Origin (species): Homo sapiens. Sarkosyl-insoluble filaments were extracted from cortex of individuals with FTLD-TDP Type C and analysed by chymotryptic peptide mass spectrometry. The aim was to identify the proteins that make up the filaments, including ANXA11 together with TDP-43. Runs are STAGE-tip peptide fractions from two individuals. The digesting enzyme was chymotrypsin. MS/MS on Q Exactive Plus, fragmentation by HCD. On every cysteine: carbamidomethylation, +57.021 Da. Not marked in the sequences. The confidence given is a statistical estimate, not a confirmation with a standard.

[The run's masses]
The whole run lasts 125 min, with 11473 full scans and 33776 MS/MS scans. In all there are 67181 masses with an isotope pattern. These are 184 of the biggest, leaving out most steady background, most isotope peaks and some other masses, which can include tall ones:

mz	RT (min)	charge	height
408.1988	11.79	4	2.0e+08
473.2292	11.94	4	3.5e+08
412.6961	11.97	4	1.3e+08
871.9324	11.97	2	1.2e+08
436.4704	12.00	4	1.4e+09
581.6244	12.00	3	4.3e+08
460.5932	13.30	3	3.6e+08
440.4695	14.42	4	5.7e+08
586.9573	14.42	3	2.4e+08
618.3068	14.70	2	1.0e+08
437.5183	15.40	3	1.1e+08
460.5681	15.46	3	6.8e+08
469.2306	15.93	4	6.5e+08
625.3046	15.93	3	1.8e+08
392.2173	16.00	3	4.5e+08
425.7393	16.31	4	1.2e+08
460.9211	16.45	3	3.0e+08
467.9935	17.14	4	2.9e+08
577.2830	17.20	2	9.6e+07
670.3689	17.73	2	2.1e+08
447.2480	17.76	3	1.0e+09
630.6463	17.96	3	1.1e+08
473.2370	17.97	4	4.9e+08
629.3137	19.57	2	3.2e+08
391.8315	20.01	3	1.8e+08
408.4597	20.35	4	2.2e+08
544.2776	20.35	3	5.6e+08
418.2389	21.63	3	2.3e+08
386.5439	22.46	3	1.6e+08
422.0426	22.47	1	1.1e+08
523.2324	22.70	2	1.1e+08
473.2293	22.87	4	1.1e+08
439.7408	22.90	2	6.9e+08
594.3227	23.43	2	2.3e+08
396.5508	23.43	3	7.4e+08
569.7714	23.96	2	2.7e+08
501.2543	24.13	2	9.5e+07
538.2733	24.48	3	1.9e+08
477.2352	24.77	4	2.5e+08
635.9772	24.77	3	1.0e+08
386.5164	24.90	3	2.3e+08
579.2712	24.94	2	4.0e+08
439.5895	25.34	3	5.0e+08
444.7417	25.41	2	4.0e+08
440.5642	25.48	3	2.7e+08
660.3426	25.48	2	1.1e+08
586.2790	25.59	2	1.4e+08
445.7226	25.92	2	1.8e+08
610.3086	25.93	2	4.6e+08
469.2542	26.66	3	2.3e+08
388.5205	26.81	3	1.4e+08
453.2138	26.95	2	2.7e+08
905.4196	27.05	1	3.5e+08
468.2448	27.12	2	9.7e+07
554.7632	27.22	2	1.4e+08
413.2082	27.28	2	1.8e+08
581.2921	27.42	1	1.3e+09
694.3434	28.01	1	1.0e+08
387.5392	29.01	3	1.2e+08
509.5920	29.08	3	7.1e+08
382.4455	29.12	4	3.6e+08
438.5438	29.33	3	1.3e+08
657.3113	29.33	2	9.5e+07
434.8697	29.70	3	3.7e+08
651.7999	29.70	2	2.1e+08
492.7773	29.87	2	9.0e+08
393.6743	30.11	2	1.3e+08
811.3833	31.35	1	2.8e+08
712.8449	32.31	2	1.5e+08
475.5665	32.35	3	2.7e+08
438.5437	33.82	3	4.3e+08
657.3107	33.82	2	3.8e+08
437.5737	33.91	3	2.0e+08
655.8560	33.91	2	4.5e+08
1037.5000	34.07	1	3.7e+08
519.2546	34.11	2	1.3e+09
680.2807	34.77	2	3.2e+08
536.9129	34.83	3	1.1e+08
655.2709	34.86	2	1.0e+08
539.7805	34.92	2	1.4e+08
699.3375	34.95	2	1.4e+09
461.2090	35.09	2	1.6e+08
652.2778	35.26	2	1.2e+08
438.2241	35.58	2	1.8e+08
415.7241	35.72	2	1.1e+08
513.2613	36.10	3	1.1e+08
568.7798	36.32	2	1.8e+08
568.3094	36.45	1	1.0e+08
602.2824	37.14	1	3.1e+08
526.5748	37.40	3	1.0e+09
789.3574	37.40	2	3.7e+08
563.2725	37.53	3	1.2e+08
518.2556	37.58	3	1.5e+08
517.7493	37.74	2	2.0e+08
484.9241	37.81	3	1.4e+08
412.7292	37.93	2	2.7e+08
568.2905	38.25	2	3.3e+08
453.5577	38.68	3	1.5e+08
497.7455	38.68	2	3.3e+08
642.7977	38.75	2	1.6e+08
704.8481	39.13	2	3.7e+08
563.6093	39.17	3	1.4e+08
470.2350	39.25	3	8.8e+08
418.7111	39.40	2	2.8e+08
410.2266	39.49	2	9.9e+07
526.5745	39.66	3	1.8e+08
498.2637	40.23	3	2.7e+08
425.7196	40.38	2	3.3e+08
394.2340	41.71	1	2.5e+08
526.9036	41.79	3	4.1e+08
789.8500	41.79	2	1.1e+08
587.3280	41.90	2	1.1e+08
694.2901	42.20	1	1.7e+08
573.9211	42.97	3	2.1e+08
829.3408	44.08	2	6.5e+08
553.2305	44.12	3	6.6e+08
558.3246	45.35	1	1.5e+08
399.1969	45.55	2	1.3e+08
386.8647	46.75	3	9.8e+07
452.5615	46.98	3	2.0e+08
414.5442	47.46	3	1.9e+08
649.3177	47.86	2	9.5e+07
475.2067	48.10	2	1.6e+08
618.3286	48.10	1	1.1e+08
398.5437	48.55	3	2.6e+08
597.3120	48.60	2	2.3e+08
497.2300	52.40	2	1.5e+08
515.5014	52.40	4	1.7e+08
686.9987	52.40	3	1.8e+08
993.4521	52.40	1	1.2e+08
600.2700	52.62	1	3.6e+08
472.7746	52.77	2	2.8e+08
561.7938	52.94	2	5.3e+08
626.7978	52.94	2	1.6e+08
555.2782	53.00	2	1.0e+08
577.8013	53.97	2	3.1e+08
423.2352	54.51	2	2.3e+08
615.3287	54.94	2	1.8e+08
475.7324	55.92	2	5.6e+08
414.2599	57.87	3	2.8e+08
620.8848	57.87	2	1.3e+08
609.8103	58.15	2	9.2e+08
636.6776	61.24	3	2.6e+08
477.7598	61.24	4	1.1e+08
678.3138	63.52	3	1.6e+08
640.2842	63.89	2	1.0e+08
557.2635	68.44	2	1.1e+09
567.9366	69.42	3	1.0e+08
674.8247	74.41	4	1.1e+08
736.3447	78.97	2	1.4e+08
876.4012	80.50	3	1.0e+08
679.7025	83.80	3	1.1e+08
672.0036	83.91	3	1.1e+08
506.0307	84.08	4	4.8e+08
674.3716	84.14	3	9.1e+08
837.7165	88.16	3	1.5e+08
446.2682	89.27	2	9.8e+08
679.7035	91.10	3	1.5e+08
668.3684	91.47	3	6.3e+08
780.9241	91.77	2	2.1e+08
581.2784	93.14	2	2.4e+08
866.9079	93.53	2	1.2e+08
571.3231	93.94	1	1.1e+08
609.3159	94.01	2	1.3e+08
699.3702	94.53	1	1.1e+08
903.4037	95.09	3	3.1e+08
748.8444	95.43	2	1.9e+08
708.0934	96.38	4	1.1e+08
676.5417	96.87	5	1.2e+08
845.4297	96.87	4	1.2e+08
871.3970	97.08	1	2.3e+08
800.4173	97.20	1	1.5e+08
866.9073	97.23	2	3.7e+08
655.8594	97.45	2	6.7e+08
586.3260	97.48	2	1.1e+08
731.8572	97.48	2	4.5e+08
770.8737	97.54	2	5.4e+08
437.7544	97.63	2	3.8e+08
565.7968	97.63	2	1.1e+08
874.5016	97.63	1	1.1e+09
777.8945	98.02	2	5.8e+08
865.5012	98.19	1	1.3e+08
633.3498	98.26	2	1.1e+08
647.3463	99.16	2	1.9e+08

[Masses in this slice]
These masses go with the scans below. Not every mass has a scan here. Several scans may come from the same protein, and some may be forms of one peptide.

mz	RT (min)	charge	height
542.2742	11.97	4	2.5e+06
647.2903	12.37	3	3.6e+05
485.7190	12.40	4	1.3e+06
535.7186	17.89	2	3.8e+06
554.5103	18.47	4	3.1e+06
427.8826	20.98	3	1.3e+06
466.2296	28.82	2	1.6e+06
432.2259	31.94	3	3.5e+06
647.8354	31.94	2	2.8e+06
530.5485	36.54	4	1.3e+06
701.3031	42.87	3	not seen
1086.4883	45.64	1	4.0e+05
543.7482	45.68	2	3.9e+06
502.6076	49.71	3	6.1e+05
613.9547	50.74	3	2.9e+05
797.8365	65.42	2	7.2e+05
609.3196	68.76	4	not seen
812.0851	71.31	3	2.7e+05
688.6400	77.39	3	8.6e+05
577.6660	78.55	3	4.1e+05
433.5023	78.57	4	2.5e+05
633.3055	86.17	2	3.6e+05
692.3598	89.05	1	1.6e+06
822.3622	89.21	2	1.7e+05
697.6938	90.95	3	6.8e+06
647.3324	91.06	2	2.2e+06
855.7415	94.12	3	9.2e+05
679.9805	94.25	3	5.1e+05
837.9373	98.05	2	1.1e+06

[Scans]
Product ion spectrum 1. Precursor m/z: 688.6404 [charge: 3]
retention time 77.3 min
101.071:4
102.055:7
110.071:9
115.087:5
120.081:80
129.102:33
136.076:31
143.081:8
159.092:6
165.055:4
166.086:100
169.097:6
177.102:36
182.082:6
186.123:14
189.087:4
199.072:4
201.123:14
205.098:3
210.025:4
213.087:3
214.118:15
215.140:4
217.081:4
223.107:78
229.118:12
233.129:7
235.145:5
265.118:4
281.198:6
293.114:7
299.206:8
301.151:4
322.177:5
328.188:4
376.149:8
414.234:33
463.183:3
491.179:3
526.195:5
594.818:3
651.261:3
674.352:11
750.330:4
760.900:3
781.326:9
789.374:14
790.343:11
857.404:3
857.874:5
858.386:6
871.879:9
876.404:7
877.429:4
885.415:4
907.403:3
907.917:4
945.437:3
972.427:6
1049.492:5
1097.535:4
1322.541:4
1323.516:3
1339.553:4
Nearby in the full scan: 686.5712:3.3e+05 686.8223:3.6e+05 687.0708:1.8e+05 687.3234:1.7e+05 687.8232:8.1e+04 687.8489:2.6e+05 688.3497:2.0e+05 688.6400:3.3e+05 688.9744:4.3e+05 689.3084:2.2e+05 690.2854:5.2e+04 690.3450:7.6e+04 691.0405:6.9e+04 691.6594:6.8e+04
Interpreted peaks: {"y1 +F": 166.086, "y2 +G": 223.107, "y3 +V": 322.177, "y7": 857.404, "y8 +D": 972.427, "b2 +GK": 186.123, "b3 +L": 299.206, "b4 +D": 414.234, "b6 +PY": 674.352, "b7 +D": 789.374, "b8 +S": 876.404, "b12": 1322.541, "b14++ +KE": 790.343, "b15++ +Y": 871.879, "y2-H2O": 205.098, "b2-NH3": 169.097, "b3-H2O": 281.198, "b8-H2O": 858.386, "b9-H2O": 945.437, "b14-H2O++": 781.326, "SE-CO internal": 189.087, "SE-H2O internal": 199.072, "LD-CO internal": 201.123, "DP internal": 213.087, "SE internal": 217.081, "LD internal": 229.118, "EY-CO internal": 265.118, "EY internal": 293.114, "DPY internal": 376.149, "PYDS internal": 463.183, "DPYD internal": 491.179, "immonium E": 102.055, "immonium F": 120.081, "immonium Y": 136.076}
Shortlist:
1) GKLDPYDSSEDDKEYVGF	99%

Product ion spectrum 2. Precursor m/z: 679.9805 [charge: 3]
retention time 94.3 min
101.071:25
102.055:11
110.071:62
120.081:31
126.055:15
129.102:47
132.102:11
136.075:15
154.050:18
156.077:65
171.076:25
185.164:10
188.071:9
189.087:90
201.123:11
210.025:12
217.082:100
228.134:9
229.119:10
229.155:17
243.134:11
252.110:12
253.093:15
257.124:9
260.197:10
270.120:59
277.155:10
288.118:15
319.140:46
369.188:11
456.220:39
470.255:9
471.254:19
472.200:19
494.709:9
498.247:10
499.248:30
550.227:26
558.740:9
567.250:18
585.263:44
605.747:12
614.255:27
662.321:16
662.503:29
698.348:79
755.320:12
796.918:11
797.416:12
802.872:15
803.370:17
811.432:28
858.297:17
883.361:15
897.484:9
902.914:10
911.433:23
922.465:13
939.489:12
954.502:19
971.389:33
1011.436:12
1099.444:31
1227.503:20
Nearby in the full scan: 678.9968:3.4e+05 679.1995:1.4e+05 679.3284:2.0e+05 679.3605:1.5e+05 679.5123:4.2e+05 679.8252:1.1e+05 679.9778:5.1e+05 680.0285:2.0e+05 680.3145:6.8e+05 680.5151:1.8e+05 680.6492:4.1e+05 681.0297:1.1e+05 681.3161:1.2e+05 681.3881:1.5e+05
Interpreted peaks: {"y1 +H": 156.077, "y2 +N": 270.120, "y3 +V": 369.188, "y4 +S": 456.220, "y5 +E": 585.263, "y6 +L": 698.348, "y7 +I": 811.432, "y8 +Q": 939.489, "y16++": 911.433, "b2 +SE": 217.082, "b3 +A": 288.118, "b8": 858.297, "b9 +I": 971.389, "b10 +Q": 1099.444, "b10++": 550.227, "b11 +Q": 1227.503, "b11++": 614.255, "y2-H2O": 252.110, "y2-NH3": 253.093, "y5-H2O": 567.250, "y8-NH3": 922.465, "y11-NH3++": 662.321, "y16-NH3++": 902.914, "b11-NH3++": 605.747, "a2": 189.087, "LE internal": 243.134, "QQ internal": 257.124, "immonium Q": 101.071, "immonium E": 102.055, "immonium H": 110.071}
Shortlist:
1) SEADASHCIQQILESVNH	99%

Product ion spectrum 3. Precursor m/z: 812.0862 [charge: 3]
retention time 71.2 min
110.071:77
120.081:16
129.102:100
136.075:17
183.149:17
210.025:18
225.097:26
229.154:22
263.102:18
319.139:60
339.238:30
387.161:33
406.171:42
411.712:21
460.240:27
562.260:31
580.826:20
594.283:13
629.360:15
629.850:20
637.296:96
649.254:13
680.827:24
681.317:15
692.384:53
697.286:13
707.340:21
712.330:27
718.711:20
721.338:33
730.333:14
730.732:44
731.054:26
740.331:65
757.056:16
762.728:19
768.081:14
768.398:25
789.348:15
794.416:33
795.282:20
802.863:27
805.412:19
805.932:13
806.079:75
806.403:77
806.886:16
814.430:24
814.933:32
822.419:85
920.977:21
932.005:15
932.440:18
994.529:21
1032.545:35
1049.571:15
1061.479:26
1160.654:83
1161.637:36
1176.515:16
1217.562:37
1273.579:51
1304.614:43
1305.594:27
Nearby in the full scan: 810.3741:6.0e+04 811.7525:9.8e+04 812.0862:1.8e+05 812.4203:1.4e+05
Interpreted peaks: {"y5": 594.283, "y10": 1176.515, "y11 +P": 1273.579, "y11++": 637.296, "y14++ +PIK": 806.403, "b8": 822.419, "b8++": 411.712, "b9++ +P": 460.240, "b10 +I": 1032.545, "b11 +K": 1160.654, "b11++": 580.826, "b12++ +P": 629.360, "b15++ +PCI": 814.430, "y2-NH3": 263.102, "y7-NH3": 789.348, "y9-H2O": 1061.479, "b15-NH3++": 805.932, "a8": 794.416, "precursor-NH3+++": 806.079, "PIK internal": 339.238, "immonium H": 110.071, "immonium F": 120.081, "b15++ iso1": 814.933}
Shortlist:
1) HRSGSPTVPIKPPCIPN[+0.9840]GKENF selected as M+1	85%
2) other	15%

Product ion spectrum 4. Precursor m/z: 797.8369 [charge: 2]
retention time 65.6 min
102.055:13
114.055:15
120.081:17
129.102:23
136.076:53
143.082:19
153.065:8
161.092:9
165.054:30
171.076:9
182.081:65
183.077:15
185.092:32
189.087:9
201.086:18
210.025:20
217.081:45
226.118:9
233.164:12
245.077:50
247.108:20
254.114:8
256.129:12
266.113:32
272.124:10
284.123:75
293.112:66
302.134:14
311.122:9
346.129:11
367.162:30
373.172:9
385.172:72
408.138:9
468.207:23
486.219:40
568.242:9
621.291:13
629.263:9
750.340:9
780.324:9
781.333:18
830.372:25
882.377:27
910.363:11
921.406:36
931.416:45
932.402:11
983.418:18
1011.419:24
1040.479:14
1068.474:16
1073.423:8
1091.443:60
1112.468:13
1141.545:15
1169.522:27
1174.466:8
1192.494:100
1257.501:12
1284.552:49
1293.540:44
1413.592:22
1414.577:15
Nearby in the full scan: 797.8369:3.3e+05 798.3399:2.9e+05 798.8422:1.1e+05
Interpreted peaks: {"y1 +Y": 182.081, "y2 +E": 311.122, "y6": 830.372, "y7 +T": 931.416, "y8 +C": 1091.443, "y9 +T": 1192.494, "y10 +T": 1293.540, "b1 +[+42.0106]-A": 114.055, "b2 +S": 201.086, "b3 +T": 302.134, "b8": 921.406, "b9 +F": 1068.474, "b10 +T": 1169.522, "b11 +D": 1284.552, "b12 +E": 1413.592, "y2-H2O": 293.112, "y3-H2O": 408.138, "y8-H2O": 1073.423, "b2-H2O": 183.077, "b3-H2O": 284.123, "b4-H2O": 385.172, "b5-H2O": 486.219, "a9": 1040.479, "ST-CO internal": 161.092, "ST-H2O internal": 171.076, "ST internal": 189.087, "TD internal": 217.081, "DE internal": 245.077, "immonium E": 102.055, "immonium F": 120.081, "immonium Y": 136.076}
Shortlist:
1) [+42.0106]-ASTTTCTRFTDEY	99%

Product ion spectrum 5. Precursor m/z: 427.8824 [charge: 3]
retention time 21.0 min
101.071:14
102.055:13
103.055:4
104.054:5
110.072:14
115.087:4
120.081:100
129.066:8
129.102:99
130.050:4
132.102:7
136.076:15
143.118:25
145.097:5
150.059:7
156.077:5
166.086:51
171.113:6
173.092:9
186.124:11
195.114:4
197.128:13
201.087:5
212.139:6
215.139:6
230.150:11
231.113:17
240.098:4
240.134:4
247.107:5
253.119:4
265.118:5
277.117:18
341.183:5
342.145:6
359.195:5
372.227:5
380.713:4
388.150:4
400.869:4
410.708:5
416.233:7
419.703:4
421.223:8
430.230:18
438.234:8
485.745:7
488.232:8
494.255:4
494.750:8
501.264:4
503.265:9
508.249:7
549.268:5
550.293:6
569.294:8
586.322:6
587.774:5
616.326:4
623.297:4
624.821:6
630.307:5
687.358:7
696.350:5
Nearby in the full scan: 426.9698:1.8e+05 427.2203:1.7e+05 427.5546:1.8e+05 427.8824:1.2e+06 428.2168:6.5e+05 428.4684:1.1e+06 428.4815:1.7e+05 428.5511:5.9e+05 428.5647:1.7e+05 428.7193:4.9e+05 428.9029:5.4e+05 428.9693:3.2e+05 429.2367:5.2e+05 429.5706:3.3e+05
Interpreted peaks: {"y1 +F": 166.086, "b2 +TK": 230.150, "b3 +E": 359.195, "b4 +E": 488.232, "b5 +K": 616.326, "b8++ +TAA": 430.230, "b9++ +E": 494.750, "y2-NH3": 277.117, "b2-H2O": 212.139, "b3-H2O": 341.183, "b8-H2O++": 421.223, "b9-H2O++": 485.745, "KTAA internal": 372.227, "immonium Q": 101.071, "immonium E": 102.055, "immonium F": 120.081}
Shortlist:
1) TKEEKTAAEQF	99%

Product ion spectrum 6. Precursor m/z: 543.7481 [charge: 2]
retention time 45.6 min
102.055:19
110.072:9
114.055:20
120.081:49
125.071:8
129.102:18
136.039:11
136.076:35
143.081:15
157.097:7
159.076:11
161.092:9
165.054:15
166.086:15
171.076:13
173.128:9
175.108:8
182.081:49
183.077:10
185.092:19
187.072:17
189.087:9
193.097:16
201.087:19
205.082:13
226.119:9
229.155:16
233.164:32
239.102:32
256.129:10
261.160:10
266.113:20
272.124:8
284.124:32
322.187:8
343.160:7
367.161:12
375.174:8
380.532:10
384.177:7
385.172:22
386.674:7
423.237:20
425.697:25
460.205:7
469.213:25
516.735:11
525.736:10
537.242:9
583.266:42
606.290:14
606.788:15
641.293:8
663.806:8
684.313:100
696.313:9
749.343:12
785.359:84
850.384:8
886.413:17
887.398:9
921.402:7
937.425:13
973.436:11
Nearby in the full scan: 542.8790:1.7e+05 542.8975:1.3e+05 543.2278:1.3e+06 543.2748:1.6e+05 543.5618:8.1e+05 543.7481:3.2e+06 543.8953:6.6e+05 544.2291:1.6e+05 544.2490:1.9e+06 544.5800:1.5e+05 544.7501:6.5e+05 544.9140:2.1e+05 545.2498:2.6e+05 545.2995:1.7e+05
Against scan 4, the neutral mass is about 508.18 Da lighter. The peaks in common include scan 4's b1, b2 and b8. Shifted by that mass: scan 4's y6 to 322.187 (y2 here), y7 to 423.237 (y3 here), y8 to 583.266 (y4 here), y9 to 684.313 (y5 here), y10 to 785.359 (y6 here).
Interpreted peaks: {"y1 +F": 166.086, "y2 +R": 322.187, "y3 +T": 423.237, "y4 +C": 583.266, "y5 +T": 684.313, "y6 +T": 785.359, "y7 +T": 886.413, "y8 +S": 973.436, "b1 +[+42.0106]-A": 114.055, "b2 +S": 201.087, "b8": 921.402, "y6-H2O++": 384.177, "b2-H2O": 183.077, "b3-H2O": 284.124, "b4-H2O": 385.172, "ST-CO internal": 161.092, "ST-H2O internal": 171.076, "ST internal": 189.087, "immonium F": 120.081}
Shortlist:
1) [+42.0106]-ASTTTCTRF	99%

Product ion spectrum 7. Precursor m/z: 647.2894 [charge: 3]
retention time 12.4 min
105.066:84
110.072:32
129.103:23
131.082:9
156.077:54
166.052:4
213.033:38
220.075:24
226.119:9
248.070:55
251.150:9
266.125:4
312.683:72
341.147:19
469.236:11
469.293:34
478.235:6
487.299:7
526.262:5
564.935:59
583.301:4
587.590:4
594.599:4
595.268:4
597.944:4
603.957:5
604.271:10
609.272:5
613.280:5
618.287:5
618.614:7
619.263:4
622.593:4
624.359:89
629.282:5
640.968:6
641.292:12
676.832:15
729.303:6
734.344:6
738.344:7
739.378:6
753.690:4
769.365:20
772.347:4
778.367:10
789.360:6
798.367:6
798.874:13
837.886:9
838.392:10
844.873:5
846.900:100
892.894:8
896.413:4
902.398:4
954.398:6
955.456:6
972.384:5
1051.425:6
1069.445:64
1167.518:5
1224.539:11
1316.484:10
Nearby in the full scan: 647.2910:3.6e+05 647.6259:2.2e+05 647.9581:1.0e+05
Interpreted peaks: {"y1 +H": 156.077, "y5": 624.359, "y5++": 312.683, "y6 +D": 739.378, "y8 +TD": 955.456, "y8++": 478.235, "y10 +PD": 1167.518, "y11 +G": 1224.539, "y12++ +K": 676.832, "y13++ +D": 734.344, "y15++ +GA": 798.367, "y16++ +P": 846.900, "y16+++": 564.935, "b2 +SC": 248.070, "b13": 1316.484, "b17++": 892.894, "y8-H2O++": 469.236, "y11-NH3++": 604.271, "y15-H2O++": 789.360, "y16-H2O++": 837.886, "y16-NH3++": 838.392, "b11-NH3": 1069.445, "a2": 220.075, "precursor-H2O+++": 641.292, "PGA internal": 226.119, "PGAD internal": 341.147, "PGADKG internal": 526.262, "immonium H": 110.072}
Shortlist:
1) SCPGADKGPDTDDPRSKH	99%

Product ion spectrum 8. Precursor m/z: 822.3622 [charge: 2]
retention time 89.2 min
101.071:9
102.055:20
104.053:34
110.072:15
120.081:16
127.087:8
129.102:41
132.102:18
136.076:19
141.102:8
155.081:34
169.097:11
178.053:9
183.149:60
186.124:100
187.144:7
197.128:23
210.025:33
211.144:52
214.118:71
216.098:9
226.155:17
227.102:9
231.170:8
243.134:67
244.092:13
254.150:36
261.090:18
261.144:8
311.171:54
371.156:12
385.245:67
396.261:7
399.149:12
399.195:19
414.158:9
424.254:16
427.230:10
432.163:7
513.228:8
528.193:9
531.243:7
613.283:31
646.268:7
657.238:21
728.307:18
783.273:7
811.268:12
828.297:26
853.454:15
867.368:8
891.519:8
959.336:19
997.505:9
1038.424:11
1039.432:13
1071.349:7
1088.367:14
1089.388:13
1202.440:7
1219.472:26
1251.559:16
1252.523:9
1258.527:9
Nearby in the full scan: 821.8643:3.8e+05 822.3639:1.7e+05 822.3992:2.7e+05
Interpreted peaks: {"y1 +L": 132.102, "y2 +E": 261.144, "y11": 1219.472, "b2 +NV": 214.118, "b3 +P": 311.171, "b4 +I": 424.254, "y2-H2O": 243.134, "y11-NH3": 1202.440, "a2": 186.124, "a4": 396.261, "PEGD internal": 399.149, "PEGDE internal": 528.193, "PEGDEE internal": 657.238, "immonium E": 102.055, "immonium M": 104.053}
Shortlist:
1) NVPIPEGDEEGNMEL selected as M+1	55%
2) NVPIPEGDEEGN[+0.9840]MEL	35%

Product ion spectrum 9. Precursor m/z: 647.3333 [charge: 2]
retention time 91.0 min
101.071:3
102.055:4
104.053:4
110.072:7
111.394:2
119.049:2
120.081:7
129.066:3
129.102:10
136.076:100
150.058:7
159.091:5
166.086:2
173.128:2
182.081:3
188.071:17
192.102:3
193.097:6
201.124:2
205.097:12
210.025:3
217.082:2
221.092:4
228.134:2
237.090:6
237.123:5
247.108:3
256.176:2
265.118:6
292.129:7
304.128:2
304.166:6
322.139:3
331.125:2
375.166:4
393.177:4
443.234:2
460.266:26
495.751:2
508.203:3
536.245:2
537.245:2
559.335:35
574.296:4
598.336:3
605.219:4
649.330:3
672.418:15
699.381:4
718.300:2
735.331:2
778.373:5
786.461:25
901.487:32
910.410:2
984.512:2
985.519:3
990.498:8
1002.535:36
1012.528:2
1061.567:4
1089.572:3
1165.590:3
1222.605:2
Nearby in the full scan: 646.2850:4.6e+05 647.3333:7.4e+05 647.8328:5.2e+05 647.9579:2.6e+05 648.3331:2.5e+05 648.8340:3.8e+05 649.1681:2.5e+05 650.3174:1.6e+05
Interpreted peaks: {"y1 +W": 205.097, "y2 +V": 304.166, "y3 +R": 460.266, "y4 +V": 559.335, "y5 +L": 672.418, "y6 +N": 786.461, "y7 +D": 901.487, "y8 +T": 1002.535, "y9 +Y": 1165.590, "b2 +AG": 129.066, "b3 +Y": 292.129, "b4 +T": 393.177, "b5 +D": 508.203, "b7 +NL": 735.331, "b9 +VR": 990.498, "b9++": 495.751, "b10 +V": 1089.572, "y3-NH3": 443.234, "y9-H2O++": 574.296, "b4-H2O": 375.166, "b6-NH3": 605.219, "b7-NH3": 718.300, "a2": 101.071, "a10": 1061.567, "GY-CO internal": 193.097, "TD internal": 217.082, "GY internal": 221.092, "NL internal": 228.134, "YT-CO internal": 237.123, "YT-H2O internal": 247.108, "VR internal": 256.176, "YT internal": 265.118, "GYT-H2O internal": 304.128, "GYT internal": 322.139, "TDN internal": 331.125, "immonium Y": 136.076, "immonium W": 159.091}
Shortlist:
1) AGYTDNLVRVW	99%

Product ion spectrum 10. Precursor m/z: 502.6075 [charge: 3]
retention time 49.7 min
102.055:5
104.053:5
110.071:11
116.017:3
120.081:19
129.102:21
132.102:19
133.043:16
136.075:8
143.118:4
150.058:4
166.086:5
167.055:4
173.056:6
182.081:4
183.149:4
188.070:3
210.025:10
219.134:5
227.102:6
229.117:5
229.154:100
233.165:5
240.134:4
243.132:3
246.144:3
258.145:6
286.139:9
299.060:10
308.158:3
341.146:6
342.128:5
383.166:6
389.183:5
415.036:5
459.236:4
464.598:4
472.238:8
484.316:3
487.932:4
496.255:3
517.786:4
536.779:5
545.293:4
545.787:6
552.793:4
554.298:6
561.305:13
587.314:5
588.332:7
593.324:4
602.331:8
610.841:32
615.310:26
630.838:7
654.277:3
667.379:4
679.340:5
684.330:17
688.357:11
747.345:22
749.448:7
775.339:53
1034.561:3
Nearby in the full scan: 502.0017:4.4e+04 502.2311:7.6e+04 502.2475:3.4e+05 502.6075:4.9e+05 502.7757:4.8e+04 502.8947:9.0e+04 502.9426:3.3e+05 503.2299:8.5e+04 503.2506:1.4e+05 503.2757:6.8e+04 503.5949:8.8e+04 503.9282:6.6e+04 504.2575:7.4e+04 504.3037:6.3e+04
Interpreted peaks: {"y1 +L": 132.102, "y2 +N": 246.144, "y4 +PE": 472.238, "y9++": 561.305, "y10++ +V": 610.841, "y11++ +I": 667.379, "b2 +N[+0.9840]G": 173.056, "b3 +I": 286.139, "b9": 1034.561, "b9++": 517.786, "b11++ +PE": 630.838, "y2-NH3": 229.117, "y9-NH3++": 552.793, "y10-NH3++": 602.331, "b12-NH3++": 679.340, "a3": 258.145, "PEN internal": 341.146, "immonium E": 102.055, "immonium H": 110.071}
Shortlist:
1) N[+0.9840]GIVHRDLKPENL	98%

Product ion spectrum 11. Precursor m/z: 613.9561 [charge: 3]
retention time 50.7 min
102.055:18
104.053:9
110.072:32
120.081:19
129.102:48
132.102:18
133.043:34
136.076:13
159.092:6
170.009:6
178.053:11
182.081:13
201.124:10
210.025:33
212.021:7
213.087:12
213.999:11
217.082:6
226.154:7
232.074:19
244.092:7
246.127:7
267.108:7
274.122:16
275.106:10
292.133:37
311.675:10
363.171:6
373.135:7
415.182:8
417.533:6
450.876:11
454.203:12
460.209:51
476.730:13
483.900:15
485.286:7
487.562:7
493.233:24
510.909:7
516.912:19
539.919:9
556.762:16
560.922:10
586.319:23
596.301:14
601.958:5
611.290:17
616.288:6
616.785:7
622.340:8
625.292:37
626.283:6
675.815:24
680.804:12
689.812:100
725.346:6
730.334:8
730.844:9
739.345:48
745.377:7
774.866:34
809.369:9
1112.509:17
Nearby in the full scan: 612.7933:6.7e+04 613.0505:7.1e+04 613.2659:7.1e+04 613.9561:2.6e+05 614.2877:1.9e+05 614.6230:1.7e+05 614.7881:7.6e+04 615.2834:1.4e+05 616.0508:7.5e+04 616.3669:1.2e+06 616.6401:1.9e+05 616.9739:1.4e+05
Interpreted peaks: {"y1 +L": 132.102, "y2 +C": 292.133, "y3 +A": 363.171, "b4": 485.286, "b5 +H": 622.340, "b5++": 311.675, "b9": 1112.509, "b9++": 556.762, "b10++ +H": 625.292, "b11++ +E": 689.812, "b12++ +V": 739.345, "b13++ +A": 774.866, "y2-H2O": 274.122, "b10-H2O++": 616.288, "b10-NH3++": 616.785, "b11-H2O++": 680.804, "b12-H2O++": 730.334, "IS internal": 201.124, "AC internal": 232.074, "EH internal": 267.108, "immonium E": 102.055, "immonium M": 104.053, "immonium H": 110.072, "immonium C(cam)": 133.043}
Shortlist:
1) RQISHTEMEHEVACL	99%

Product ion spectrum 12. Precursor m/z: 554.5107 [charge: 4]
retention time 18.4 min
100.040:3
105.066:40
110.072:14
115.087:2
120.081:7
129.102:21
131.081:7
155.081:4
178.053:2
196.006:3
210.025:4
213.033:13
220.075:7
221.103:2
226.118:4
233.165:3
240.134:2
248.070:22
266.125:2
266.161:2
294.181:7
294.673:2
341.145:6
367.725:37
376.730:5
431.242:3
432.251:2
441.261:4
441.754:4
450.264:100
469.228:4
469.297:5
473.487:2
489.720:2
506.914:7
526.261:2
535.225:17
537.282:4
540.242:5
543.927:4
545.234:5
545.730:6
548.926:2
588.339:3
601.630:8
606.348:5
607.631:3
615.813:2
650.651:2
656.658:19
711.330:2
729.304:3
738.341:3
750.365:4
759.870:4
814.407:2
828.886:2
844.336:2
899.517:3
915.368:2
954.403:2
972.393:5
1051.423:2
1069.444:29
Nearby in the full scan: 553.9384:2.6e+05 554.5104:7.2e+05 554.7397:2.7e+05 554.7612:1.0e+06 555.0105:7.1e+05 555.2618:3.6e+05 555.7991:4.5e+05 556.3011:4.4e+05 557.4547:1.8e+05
Relative to scan 7, the neutral mass is about 275.17 Da heavier. The peaks in common include scan 7's b2. Moved by the same mass, divided by the ion's charge: that scan's y1 to 431.242 (y3 here), y5 to 899.517 (y7 here), y5++ to 450.264 (y7++ here), y8++ to 615.813 (y10++ here), y12++ to 814.407 (y14++ here).
Interpreted peaks: {"y2 +KF": 294.181, "y3 +H": 431.242, "y7": 899.517, "y7++": 450.264, "y10++ +TDD": 615.813, "y13++ +GPD": 750.365, "y14++ +K": 814.407, "y18+++": 656.658, "b2 +SC": 248.070, "y7-H2O++": 441.261, "y7-NH3++": 441.754, "a2": 220.075, "PG internal": 155.081, "PGA internal": 226.118, "KH internal": 266.161, "PGAD internal": 341.145, "PGADKG internal": 526.261, "PRSKH internal": 606.348, "immonium H": 110.072, "immonium F": 120.081}
Shortlist:
1) SCPGADKGPDTDDPRSKHKF	90%

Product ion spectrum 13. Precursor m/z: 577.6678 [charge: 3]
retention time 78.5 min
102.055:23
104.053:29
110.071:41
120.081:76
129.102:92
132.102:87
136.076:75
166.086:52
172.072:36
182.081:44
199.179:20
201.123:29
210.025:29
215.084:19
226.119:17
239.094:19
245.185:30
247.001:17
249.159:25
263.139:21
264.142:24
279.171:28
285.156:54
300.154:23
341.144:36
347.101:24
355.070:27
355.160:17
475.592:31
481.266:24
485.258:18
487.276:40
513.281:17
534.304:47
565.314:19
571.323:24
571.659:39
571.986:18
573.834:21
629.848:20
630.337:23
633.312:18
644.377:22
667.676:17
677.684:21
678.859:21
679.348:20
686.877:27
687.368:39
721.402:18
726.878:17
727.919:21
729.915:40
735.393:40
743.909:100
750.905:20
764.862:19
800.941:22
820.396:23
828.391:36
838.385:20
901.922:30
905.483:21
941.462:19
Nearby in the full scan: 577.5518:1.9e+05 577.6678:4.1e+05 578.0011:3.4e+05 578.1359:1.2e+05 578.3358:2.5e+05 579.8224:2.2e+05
Interpreted peaks: {"y1 +L": 132.102, "y2 +L": 245.185, "b2 +NG": 172.072, "b3 +I": 285.156, "b8": 905.483, "b11++ +KPE": 630.337, "b12++ +N": 687.368, "b13++ +L": 743.909, "b12-NH3++": 678.859, "b13-NH3++": 735.393, "precursor-H2O+++": 571.659, "precursor-NH3+++": 571.986, "PEN internal": 341.144, "immonium E": 102.055, "immonium H": 110.071}
Shortlist:
1) NGIVHRDLKPENLLL	95%

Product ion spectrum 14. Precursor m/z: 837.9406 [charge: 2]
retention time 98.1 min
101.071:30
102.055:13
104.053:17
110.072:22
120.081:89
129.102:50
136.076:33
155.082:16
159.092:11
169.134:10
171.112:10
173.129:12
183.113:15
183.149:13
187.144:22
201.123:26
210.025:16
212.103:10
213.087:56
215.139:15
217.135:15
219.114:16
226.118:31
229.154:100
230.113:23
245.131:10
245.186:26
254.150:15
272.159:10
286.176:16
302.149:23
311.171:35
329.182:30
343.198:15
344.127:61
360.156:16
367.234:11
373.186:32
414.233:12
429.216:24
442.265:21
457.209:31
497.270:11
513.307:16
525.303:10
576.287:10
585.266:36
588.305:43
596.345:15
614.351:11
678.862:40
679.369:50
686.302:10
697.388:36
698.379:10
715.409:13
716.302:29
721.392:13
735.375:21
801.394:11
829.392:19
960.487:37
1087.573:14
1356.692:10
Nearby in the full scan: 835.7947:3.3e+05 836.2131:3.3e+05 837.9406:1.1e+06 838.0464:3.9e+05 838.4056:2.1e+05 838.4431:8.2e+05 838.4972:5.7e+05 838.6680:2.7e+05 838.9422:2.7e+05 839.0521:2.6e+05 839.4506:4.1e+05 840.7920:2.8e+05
Interpreted peaks: {"y2 +IL": 245.186, "y5 +PDM": 588.305, "y6 +F": 735.375, "y8 +PQ": 960.487, "b2 +VT": 201.123, "b3 +Q": 329.182, "b4 +I": 442.265, "b5 +A": 513.307, "b6 +T": 614.351, "b10": 1087.573, "b2-H2O": 183.113, "b3-H2O": 311.171, "b6-H2O": 596.345, "b7-H2O": 697.388, "b7-NH3": 698.379, "a2": 173.129, "IAT internal": 286.176, "TQI internal": 343.198, "PDM internal": 344.127, "FPD internal": 360.156, "PQF internal": 373.186, "TQIA internal": 414.233, "PDMI internal": 457.209, "PQFPD internal": 585.266, "PQFPDM internal": 716.302, "immonium Q": 101.071, "immonium M": 104.053, "immonium F": 120.081}
Shortlist:
1) VTQIATTPQFPDMIL	99%

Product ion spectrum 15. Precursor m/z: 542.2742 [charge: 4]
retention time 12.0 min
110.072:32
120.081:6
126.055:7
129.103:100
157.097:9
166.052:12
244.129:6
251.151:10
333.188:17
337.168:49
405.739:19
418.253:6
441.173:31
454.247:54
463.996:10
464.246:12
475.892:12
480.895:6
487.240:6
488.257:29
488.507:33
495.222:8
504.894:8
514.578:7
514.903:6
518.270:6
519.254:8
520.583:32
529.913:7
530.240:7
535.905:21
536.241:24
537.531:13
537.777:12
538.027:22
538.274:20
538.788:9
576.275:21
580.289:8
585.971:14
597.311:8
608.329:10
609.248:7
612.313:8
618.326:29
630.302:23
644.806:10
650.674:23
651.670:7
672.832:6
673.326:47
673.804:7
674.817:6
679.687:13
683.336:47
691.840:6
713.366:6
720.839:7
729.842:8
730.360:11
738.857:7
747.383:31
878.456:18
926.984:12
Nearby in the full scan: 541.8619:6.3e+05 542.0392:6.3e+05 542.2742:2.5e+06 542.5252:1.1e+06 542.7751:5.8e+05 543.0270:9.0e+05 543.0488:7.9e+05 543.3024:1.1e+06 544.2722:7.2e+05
Interpreted peaks: {"y3 +TGR": 333.188, "y5 +AD": 519.254, "y6 +G": 576.275, "y7 +P": 673.326, "y7++": 337.168, "y10++ +GDK": 487.240, "y14++": 630.302, "b8++": 454.247, "b12++": 597.311, "b14++ +GD": 683.336, "b15++ +K": 747.383, "b14-NH3++": 674.817, "precursor-H2O++++": 537.777, "immonium H": 110.072, "precursor-H2O++++ iso1": 538.027, "precursor-H2O++++ iso2": 538.274}
Shortlist:
1) ASHIRARDAAGSGDKPGADTGR	90%

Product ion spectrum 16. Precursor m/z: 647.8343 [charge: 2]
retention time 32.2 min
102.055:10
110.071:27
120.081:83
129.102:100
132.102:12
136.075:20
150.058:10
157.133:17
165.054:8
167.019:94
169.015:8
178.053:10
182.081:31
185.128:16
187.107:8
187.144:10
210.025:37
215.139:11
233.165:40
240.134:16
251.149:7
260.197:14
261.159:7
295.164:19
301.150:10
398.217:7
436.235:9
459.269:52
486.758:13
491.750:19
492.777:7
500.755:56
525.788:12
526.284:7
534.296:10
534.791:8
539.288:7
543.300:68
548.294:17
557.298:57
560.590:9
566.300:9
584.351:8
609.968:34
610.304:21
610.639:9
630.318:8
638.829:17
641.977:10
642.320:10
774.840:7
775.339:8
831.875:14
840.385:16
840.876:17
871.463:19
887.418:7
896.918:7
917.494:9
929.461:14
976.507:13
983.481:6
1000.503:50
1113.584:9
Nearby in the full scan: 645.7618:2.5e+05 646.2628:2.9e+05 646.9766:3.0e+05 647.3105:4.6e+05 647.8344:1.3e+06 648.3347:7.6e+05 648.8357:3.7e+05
Interpreted peaks: {"y1 +Y": 182.081, "y2 +L": 295.164, "b2 +LA": 185.128, "b5 +DRK": 584.351, "b8 +GTE": 871.463, "b8++": 436.235, "b9 +E": 1000.503, "b9++": 500.755, "b10 +L": 1113.584, "b10++": 557.298, "b9-NH3": 983.481, "b9-H2O++": 491.750, "b10-H2O++": 548.294, "a2": 157.133, "precursor-H2O++": 638.829, "immonium E": 102.055, "immonium Y": 136.075}
Shortlist:
1) LADRKGTEELY	99%

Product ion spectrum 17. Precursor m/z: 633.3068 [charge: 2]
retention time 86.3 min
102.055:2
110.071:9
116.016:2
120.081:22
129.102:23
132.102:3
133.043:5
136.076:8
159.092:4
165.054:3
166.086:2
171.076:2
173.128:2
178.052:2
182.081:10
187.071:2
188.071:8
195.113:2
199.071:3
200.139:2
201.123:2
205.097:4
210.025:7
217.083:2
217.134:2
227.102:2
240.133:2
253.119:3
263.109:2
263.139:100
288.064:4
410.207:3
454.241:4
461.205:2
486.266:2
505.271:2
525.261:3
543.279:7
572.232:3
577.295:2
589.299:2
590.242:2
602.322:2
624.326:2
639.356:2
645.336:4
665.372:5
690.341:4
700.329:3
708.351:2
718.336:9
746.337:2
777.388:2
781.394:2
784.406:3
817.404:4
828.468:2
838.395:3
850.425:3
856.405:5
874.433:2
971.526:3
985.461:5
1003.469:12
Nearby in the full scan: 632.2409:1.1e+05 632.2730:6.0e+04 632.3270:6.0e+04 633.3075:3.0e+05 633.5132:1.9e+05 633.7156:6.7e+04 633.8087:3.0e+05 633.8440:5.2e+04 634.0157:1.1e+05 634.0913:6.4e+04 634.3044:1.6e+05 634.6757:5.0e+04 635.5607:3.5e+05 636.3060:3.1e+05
Interpreted peaks: {"y1 +F": 166.086, "y2 +P": 263.139, "y3 +F": 410.207, "b2 +AD": 187.071, "b5 +VKE": 543.279, "b8 +PES": 856.405, "b9 +F": 1003.469, "b5-H2O": 525.261, "b8-H2O": 838.395, "b9-H2O": 985.461, "ES-H2O internal": 199.071, "ES internal": 217.083, "EP internal": 227.102, "PESF internal": 461.205, "immonium E": 102.055, "immonium F": 120.081}
Shortlist:
1) ADVKEPESFPF	99%

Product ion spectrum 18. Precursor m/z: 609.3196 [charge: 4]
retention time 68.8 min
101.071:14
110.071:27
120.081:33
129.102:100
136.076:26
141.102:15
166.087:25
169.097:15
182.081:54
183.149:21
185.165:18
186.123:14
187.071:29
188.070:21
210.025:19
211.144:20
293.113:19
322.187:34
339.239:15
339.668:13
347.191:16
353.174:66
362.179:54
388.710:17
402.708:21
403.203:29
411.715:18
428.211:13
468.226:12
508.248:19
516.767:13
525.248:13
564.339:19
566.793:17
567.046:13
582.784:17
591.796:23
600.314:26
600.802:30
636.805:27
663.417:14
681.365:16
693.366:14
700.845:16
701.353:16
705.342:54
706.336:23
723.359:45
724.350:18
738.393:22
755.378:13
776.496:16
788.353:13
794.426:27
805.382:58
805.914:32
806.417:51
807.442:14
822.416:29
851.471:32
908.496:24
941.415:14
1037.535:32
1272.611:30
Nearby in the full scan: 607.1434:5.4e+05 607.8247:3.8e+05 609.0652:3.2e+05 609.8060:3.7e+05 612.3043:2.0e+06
Interpreted peaks: {"y1 +F": 166.087, "y7": 805.382, "y7++": 403.203, "y11": 1272.611, "y11++": 636.805, "y12++ +K": 700.845, "y14++ +PI": 805.914, "b5": 525.248, "b7 +PT": 723.359, "b7++": 362.179, "b8 +V": 822.416, "b8++": 411.715, "y7-NH3": 788.353, "b7-H2O": 705.342, "b7-NH3": 706.336, "b7-H2O++": 353.174, "b8-H2O++": 402.708, "a8": 794.426, "PIK internal": 339.239, "PPCI internal": 468.226, "immonium H": 110.071, "immonium F": 120.081, "y14++ iso1": 806.417}
Shortlist:
1) HRSGSPTVPIKPPCIPNGKENF selected as M+2	90%

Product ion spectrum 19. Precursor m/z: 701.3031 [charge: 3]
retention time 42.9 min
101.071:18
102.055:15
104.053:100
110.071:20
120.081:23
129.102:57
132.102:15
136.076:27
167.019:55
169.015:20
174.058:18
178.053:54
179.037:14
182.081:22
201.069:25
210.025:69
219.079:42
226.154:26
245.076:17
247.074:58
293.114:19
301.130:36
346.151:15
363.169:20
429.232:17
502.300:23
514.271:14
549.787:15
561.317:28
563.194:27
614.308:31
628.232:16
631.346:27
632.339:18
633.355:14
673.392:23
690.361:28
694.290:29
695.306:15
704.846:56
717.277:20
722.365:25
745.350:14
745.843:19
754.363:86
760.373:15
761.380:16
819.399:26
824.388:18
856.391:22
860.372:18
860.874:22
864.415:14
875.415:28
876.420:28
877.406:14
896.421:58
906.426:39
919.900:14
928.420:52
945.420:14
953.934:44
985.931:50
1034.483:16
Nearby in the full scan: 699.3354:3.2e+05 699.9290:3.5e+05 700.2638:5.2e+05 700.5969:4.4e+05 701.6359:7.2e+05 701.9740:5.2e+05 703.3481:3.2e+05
Interpreted peaks: {"y4": 561.317, "y5 +E": 690.361, "y6 +E": 819.399, "y7 +S": 906.426, "y8 +Q": 1034.483, "y12++": 754.363, "y14++ +GM[+15.9949]": 856.391, "y16++ +GS": 928.420, "y17++ +D": 985.931, "b2 +MD": 247.074, "y12-CH4SO++": 722.365, "y12-H2O++": 745.350, "y12-NH3++": 745.843, "y14-CH4SO++": 824.388, "y16-CH4SO++": 896.421, "y16-NH3++": 919.900, "y17-CH4SO++": 953.934, "a2": 219.079, "precursor-H2O+++": 695.306, "immonium Q": 101.071, "immonium E": 102.055, "immonium M": 104.053}
Shortlist:
1) MDGSGM[+15.9949]PKTM[+15.9949]QSEETRVW	99%

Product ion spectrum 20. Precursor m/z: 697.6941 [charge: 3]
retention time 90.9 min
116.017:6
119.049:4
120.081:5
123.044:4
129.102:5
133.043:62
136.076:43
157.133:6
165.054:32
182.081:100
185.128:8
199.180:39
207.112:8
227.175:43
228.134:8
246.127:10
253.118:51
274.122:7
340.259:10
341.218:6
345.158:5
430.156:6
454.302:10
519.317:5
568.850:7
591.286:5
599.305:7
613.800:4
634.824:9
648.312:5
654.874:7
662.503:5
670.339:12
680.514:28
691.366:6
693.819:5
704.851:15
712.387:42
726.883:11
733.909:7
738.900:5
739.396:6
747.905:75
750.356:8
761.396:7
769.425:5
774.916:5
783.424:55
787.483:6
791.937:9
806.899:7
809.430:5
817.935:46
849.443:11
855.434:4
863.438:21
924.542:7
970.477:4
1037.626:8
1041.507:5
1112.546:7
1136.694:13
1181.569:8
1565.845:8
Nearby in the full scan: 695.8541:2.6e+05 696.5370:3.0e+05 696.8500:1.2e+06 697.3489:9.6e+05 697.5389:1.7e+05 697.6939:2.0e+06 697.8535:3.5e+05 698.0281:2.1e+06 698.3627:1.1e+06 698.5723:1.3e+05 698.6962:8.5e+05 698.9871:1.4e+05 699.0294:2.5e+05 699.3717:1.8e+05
Interpreted peaks: {"y1 +Y": 182.081, "y2 +A": 253.118, "b2 +II": 227.175, "b3 +L": 340.259, "b4 +N": 454.302, "b7 +PHV": 787.483, "b8 +H": 924.542, "b9 +L": 1037.626, "b9++": 519.317, "b10 +V": 1136.694, "b10++": 568.850, "b12++ +GD": 654.874, "b13++ +D": 712.387, "b14++ +A": 747.905, "b15 +A": 1565.845, "b15++": 783.424, "b16++ +C": 863.438, "b14-H2O++": 738.900, "b14-NH3++": 739.396, "b15-NH3++": 774.916, "a2": 199.180, "IA-CO internal": 157.133, "IA internal": 185.128, "LN internal": 228.134, "CI-CO internal": 246.127, "CI internal": 274.122, "ILN internal": 341.218, "ACI internal": 345.158, "immonium C(cam)": 133.043, "immonium Y": 136.076}
Shortlist:
1) IILNPHVHLVGDDAACIAY	99%

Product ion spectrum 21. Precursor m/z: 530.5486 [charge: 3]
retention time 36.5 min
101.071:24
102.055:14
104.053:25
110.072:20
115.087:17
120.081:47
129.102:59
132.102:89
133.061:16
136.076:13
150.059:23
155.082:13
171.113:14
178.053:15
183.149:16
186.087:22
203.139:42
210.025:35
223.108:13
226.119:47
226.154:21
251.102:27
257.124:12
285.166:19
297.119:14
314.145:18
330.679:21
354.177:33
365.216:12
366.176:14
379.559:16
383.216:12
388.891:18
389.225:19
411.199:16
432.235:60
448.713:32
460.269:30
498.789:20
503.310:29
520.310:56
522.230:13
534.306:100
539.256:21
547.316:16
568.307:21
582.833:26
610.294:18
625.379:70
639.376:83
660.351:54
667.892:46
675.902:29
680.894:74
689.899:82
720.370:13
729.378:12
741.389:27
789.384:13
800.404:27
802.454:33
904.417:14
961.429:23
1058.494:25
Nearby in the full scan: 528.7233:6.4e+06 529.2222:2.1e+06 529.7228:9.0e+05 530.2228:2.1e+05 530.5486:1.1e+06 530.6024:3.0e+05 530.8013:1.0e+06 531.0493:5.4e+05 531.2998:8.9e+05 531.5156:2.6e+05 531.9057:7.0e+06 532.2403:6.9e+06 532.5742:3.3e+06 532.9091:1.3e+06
Interpreted peaks: none made
Shortlist: no peptide assigned

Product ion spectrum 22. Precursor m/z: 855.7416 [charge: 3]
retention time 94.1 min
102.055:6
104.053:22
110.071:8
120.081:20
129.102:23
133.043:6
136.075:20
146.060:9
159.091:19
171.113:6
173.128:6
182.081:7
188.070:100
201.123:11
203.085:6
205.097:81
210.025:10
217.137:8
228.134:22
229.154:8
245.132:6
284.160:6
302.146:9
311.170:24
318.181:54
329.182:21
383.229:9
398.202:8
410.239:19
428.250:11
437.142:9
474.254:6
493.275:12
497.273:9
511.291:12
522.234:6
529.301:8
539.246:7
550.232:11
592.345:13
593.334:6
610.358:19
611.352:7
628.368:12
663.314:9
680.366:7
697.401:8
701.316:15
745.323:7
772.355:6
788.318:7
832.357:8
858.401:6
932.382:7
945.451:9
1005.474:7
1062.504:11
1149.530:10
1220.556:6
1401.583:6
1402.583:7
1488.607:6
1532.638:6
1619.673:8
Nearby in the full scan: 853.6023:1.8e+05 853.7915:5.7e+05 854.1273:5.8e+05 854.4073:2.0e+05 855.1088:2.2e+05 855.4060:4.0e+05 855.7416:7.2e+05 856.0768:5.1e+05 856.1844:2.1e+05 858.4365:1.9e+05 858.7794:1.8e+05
Interpreted peaks: {"y1 +W": 205.097, "y2 +L": 318.181, "y9": 1005.474, "y10 +G": 1062.504, "y11 +S": 1149.530, "b2 +LN": 228.134, "b3 +T": 329.182, "b4 +V": 428.250, "b5 +T": 529.301, "b6 +V": 628.368, "b3-H2O": 311.170, "b4-H2O": 410.239, "b5-H2O": 511.291, "b6-H2O": 610.358, "TV-CO internal": 173.128, "TV internal": 201.123, "AM internal": 203.085, "ML-CO internal": 217.137, "ML internal": 245.132, "VSP internal": 284.160, "immonium M": 104.053, "immonium C(cam)": 133.043, "immonium W": 159.091}
Shortlist:
1) LNTVTVSPDGSLCASGGKDGQAMLW selected as M+1	90%

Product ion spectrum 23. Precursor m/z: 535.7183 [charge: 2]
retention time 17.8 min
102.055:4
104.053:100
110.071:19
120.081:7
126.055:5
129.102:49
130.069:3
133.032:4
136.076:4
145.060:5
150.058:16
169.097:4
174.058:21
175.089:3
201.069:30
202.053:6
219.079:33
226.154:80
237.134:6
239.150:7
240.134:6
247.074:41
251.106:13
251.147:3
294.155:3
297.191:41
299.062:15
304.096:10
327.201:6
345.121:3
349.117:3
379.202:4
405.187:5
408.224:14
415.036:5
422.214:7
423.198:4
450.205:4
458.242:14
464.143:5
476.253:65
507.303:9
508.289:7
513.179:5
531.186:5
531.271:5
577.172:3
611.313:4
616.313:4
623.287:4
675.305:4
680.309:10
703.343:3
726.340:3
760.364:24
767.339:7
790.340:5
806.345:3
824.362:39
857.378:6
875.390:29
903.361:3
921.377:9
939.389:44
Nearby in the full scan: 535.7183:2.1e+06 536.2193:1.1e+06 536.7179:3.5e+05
Interpreted peaks: {"y1 +M": 150.058, "y2 +T": 251.106, "y3 +K": 379.202, "y4 +P": 476.253, "y5 +M[+15.9949]": 623.287, "y6 +G": 680.309, "y7 +S": 767.339, "y8 +G": 824.362, "y9 +D": 939.389, "b2 +MD": 247.074, "b3 +G": 304.096, "b9": 921.377, "y4-H2O": 458.242, "y6-CH4SO": 616.313, "y7-CH4SO": 703.343, "y8-CH4SO": 760.364, "y8-H2O": 806.345, "y9-CH4SO": 875.390, "b6-CH4SO": 531.186, "b6-H2O": 577.172, "b9-CH4SO": 857.378, "b9-H2O": 903.361, "a2": 219.079, "GS internal": 145.060, "PK internal": 226.154, "PKT internal": 327.201, "GSGM[+15.9949] internal": 349.117, "immonium M": 104.053}
Shortlist:
1) MDGSGM[+15.9949]PKTM	99%

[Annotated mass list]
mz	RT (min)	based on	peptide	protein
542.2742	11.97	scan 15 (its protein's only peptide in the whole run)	ASHIRARDAAGSGDKPGADTGR	MRPL53 (rests on one peptide)
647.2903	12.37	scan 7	SCPGADKGPDTDDPRSKH	PRKCA
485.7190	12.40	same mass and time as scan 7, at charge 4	SCPGADKGPDTDDPRSKH	PRKCA
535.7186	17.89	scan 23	MDGSGM[+15.9949]PKTM	CAMK2D
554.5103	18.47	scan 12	SCPGADKGPDTDDPRSKHKF	PRKCA
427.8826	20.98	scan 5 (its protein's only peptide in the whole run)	TKEEKTAAEQF	SKA2 (rests on one peptide)
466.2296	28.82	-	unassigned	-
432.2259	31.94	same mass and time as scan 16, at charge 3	LADRKGTEELY	PRKCA
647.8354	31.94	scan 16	LADRKGTEELY	PRKCA
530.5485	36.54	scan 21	unassigned	-
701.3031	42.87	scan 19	MDGSGM[+15.9949]PKTM[+15.9949]QSEETRVW	CAMK2D
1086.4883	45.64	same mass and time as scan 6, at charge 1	[+42.0106]-ASTTTCTRF	CAMK2D
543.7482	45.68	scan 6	[+42.0106]-ASTTTCTRF	CAMK2D
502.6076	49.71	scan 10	N[+0.9840]GIVHRDLKPENL	CAMK2D (or a close relative)
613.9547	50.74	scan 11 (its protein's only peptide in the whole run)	RQISHTEMEHEVACL	DDB1 (rests on one peptide)
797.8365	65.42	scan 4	[+42.0106]-ASTTTCTRFTDEY	CAMK2D
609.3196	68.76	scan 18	HRSGSPTVPIKPPCIPNGKENF selected as M+2	CAMK2D
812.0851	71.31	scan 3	HRSGSPTVPIKPPCIPN[+0.9840]GKENF selected as M+1	CAMK2D
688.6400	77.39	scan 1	GKLDPYDSSEDDKEYVGF	SEPTIN4
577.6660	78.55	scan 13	NGIVHRDLKPENLLL	CAMK2D
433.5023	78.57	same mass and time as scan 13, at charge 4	NGIVHRDLKPENLLL	CAMK2D
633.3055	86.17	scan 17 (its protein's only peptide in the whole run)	ADVKEPESFPF	RAB9A (rests on one peptide)
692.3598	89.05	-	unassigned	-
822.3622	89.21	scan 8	NVPIPEGDEEGNMEL selected as M+1 (uncertain)	PRKCA
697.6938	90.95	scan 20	IILNPHVHLVGDDAACIAY	CAMK2D
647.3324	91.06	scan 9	AGYTDNLVRVW	RACK1
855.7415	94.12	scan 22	LNTVTVSPDGSLCASGGKDGQAMLW selected as M+1	RACK1
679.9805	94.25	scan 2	SEADASHCIQQILESVNH	CAMK2D
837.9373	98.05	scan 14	VTQIATTPQFPDMIL	RACK1

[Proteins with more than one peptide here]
- Scans 2, 3, 4, 6, 10, 13, 18, 19, 20 and 23: 9 peptides of Calcium/calmodulin-dependent protein kinase type II subunit delta (CAMK2D, Q13557). These scans cover residues 2-14, 109-126, 130-144, 413-431, 438-455 and 468-489 of its 499 residues. 1 of the peptides could also come from a close relative.
- Scans 7, 8, 12 and 16: 4 peptides of Protein kinase C alpha type (PRKCA, P17252). These scans cover residues 85-104, 287-301 and 355-365 of its 672 residues.
- Scans 9, 14 and 22: 3 peptides of Small ribosomal subunit protein RACK1 (RACK1, P63244). These scans cover residues 18-32, 195-219 and 300-310 of its 317 residues.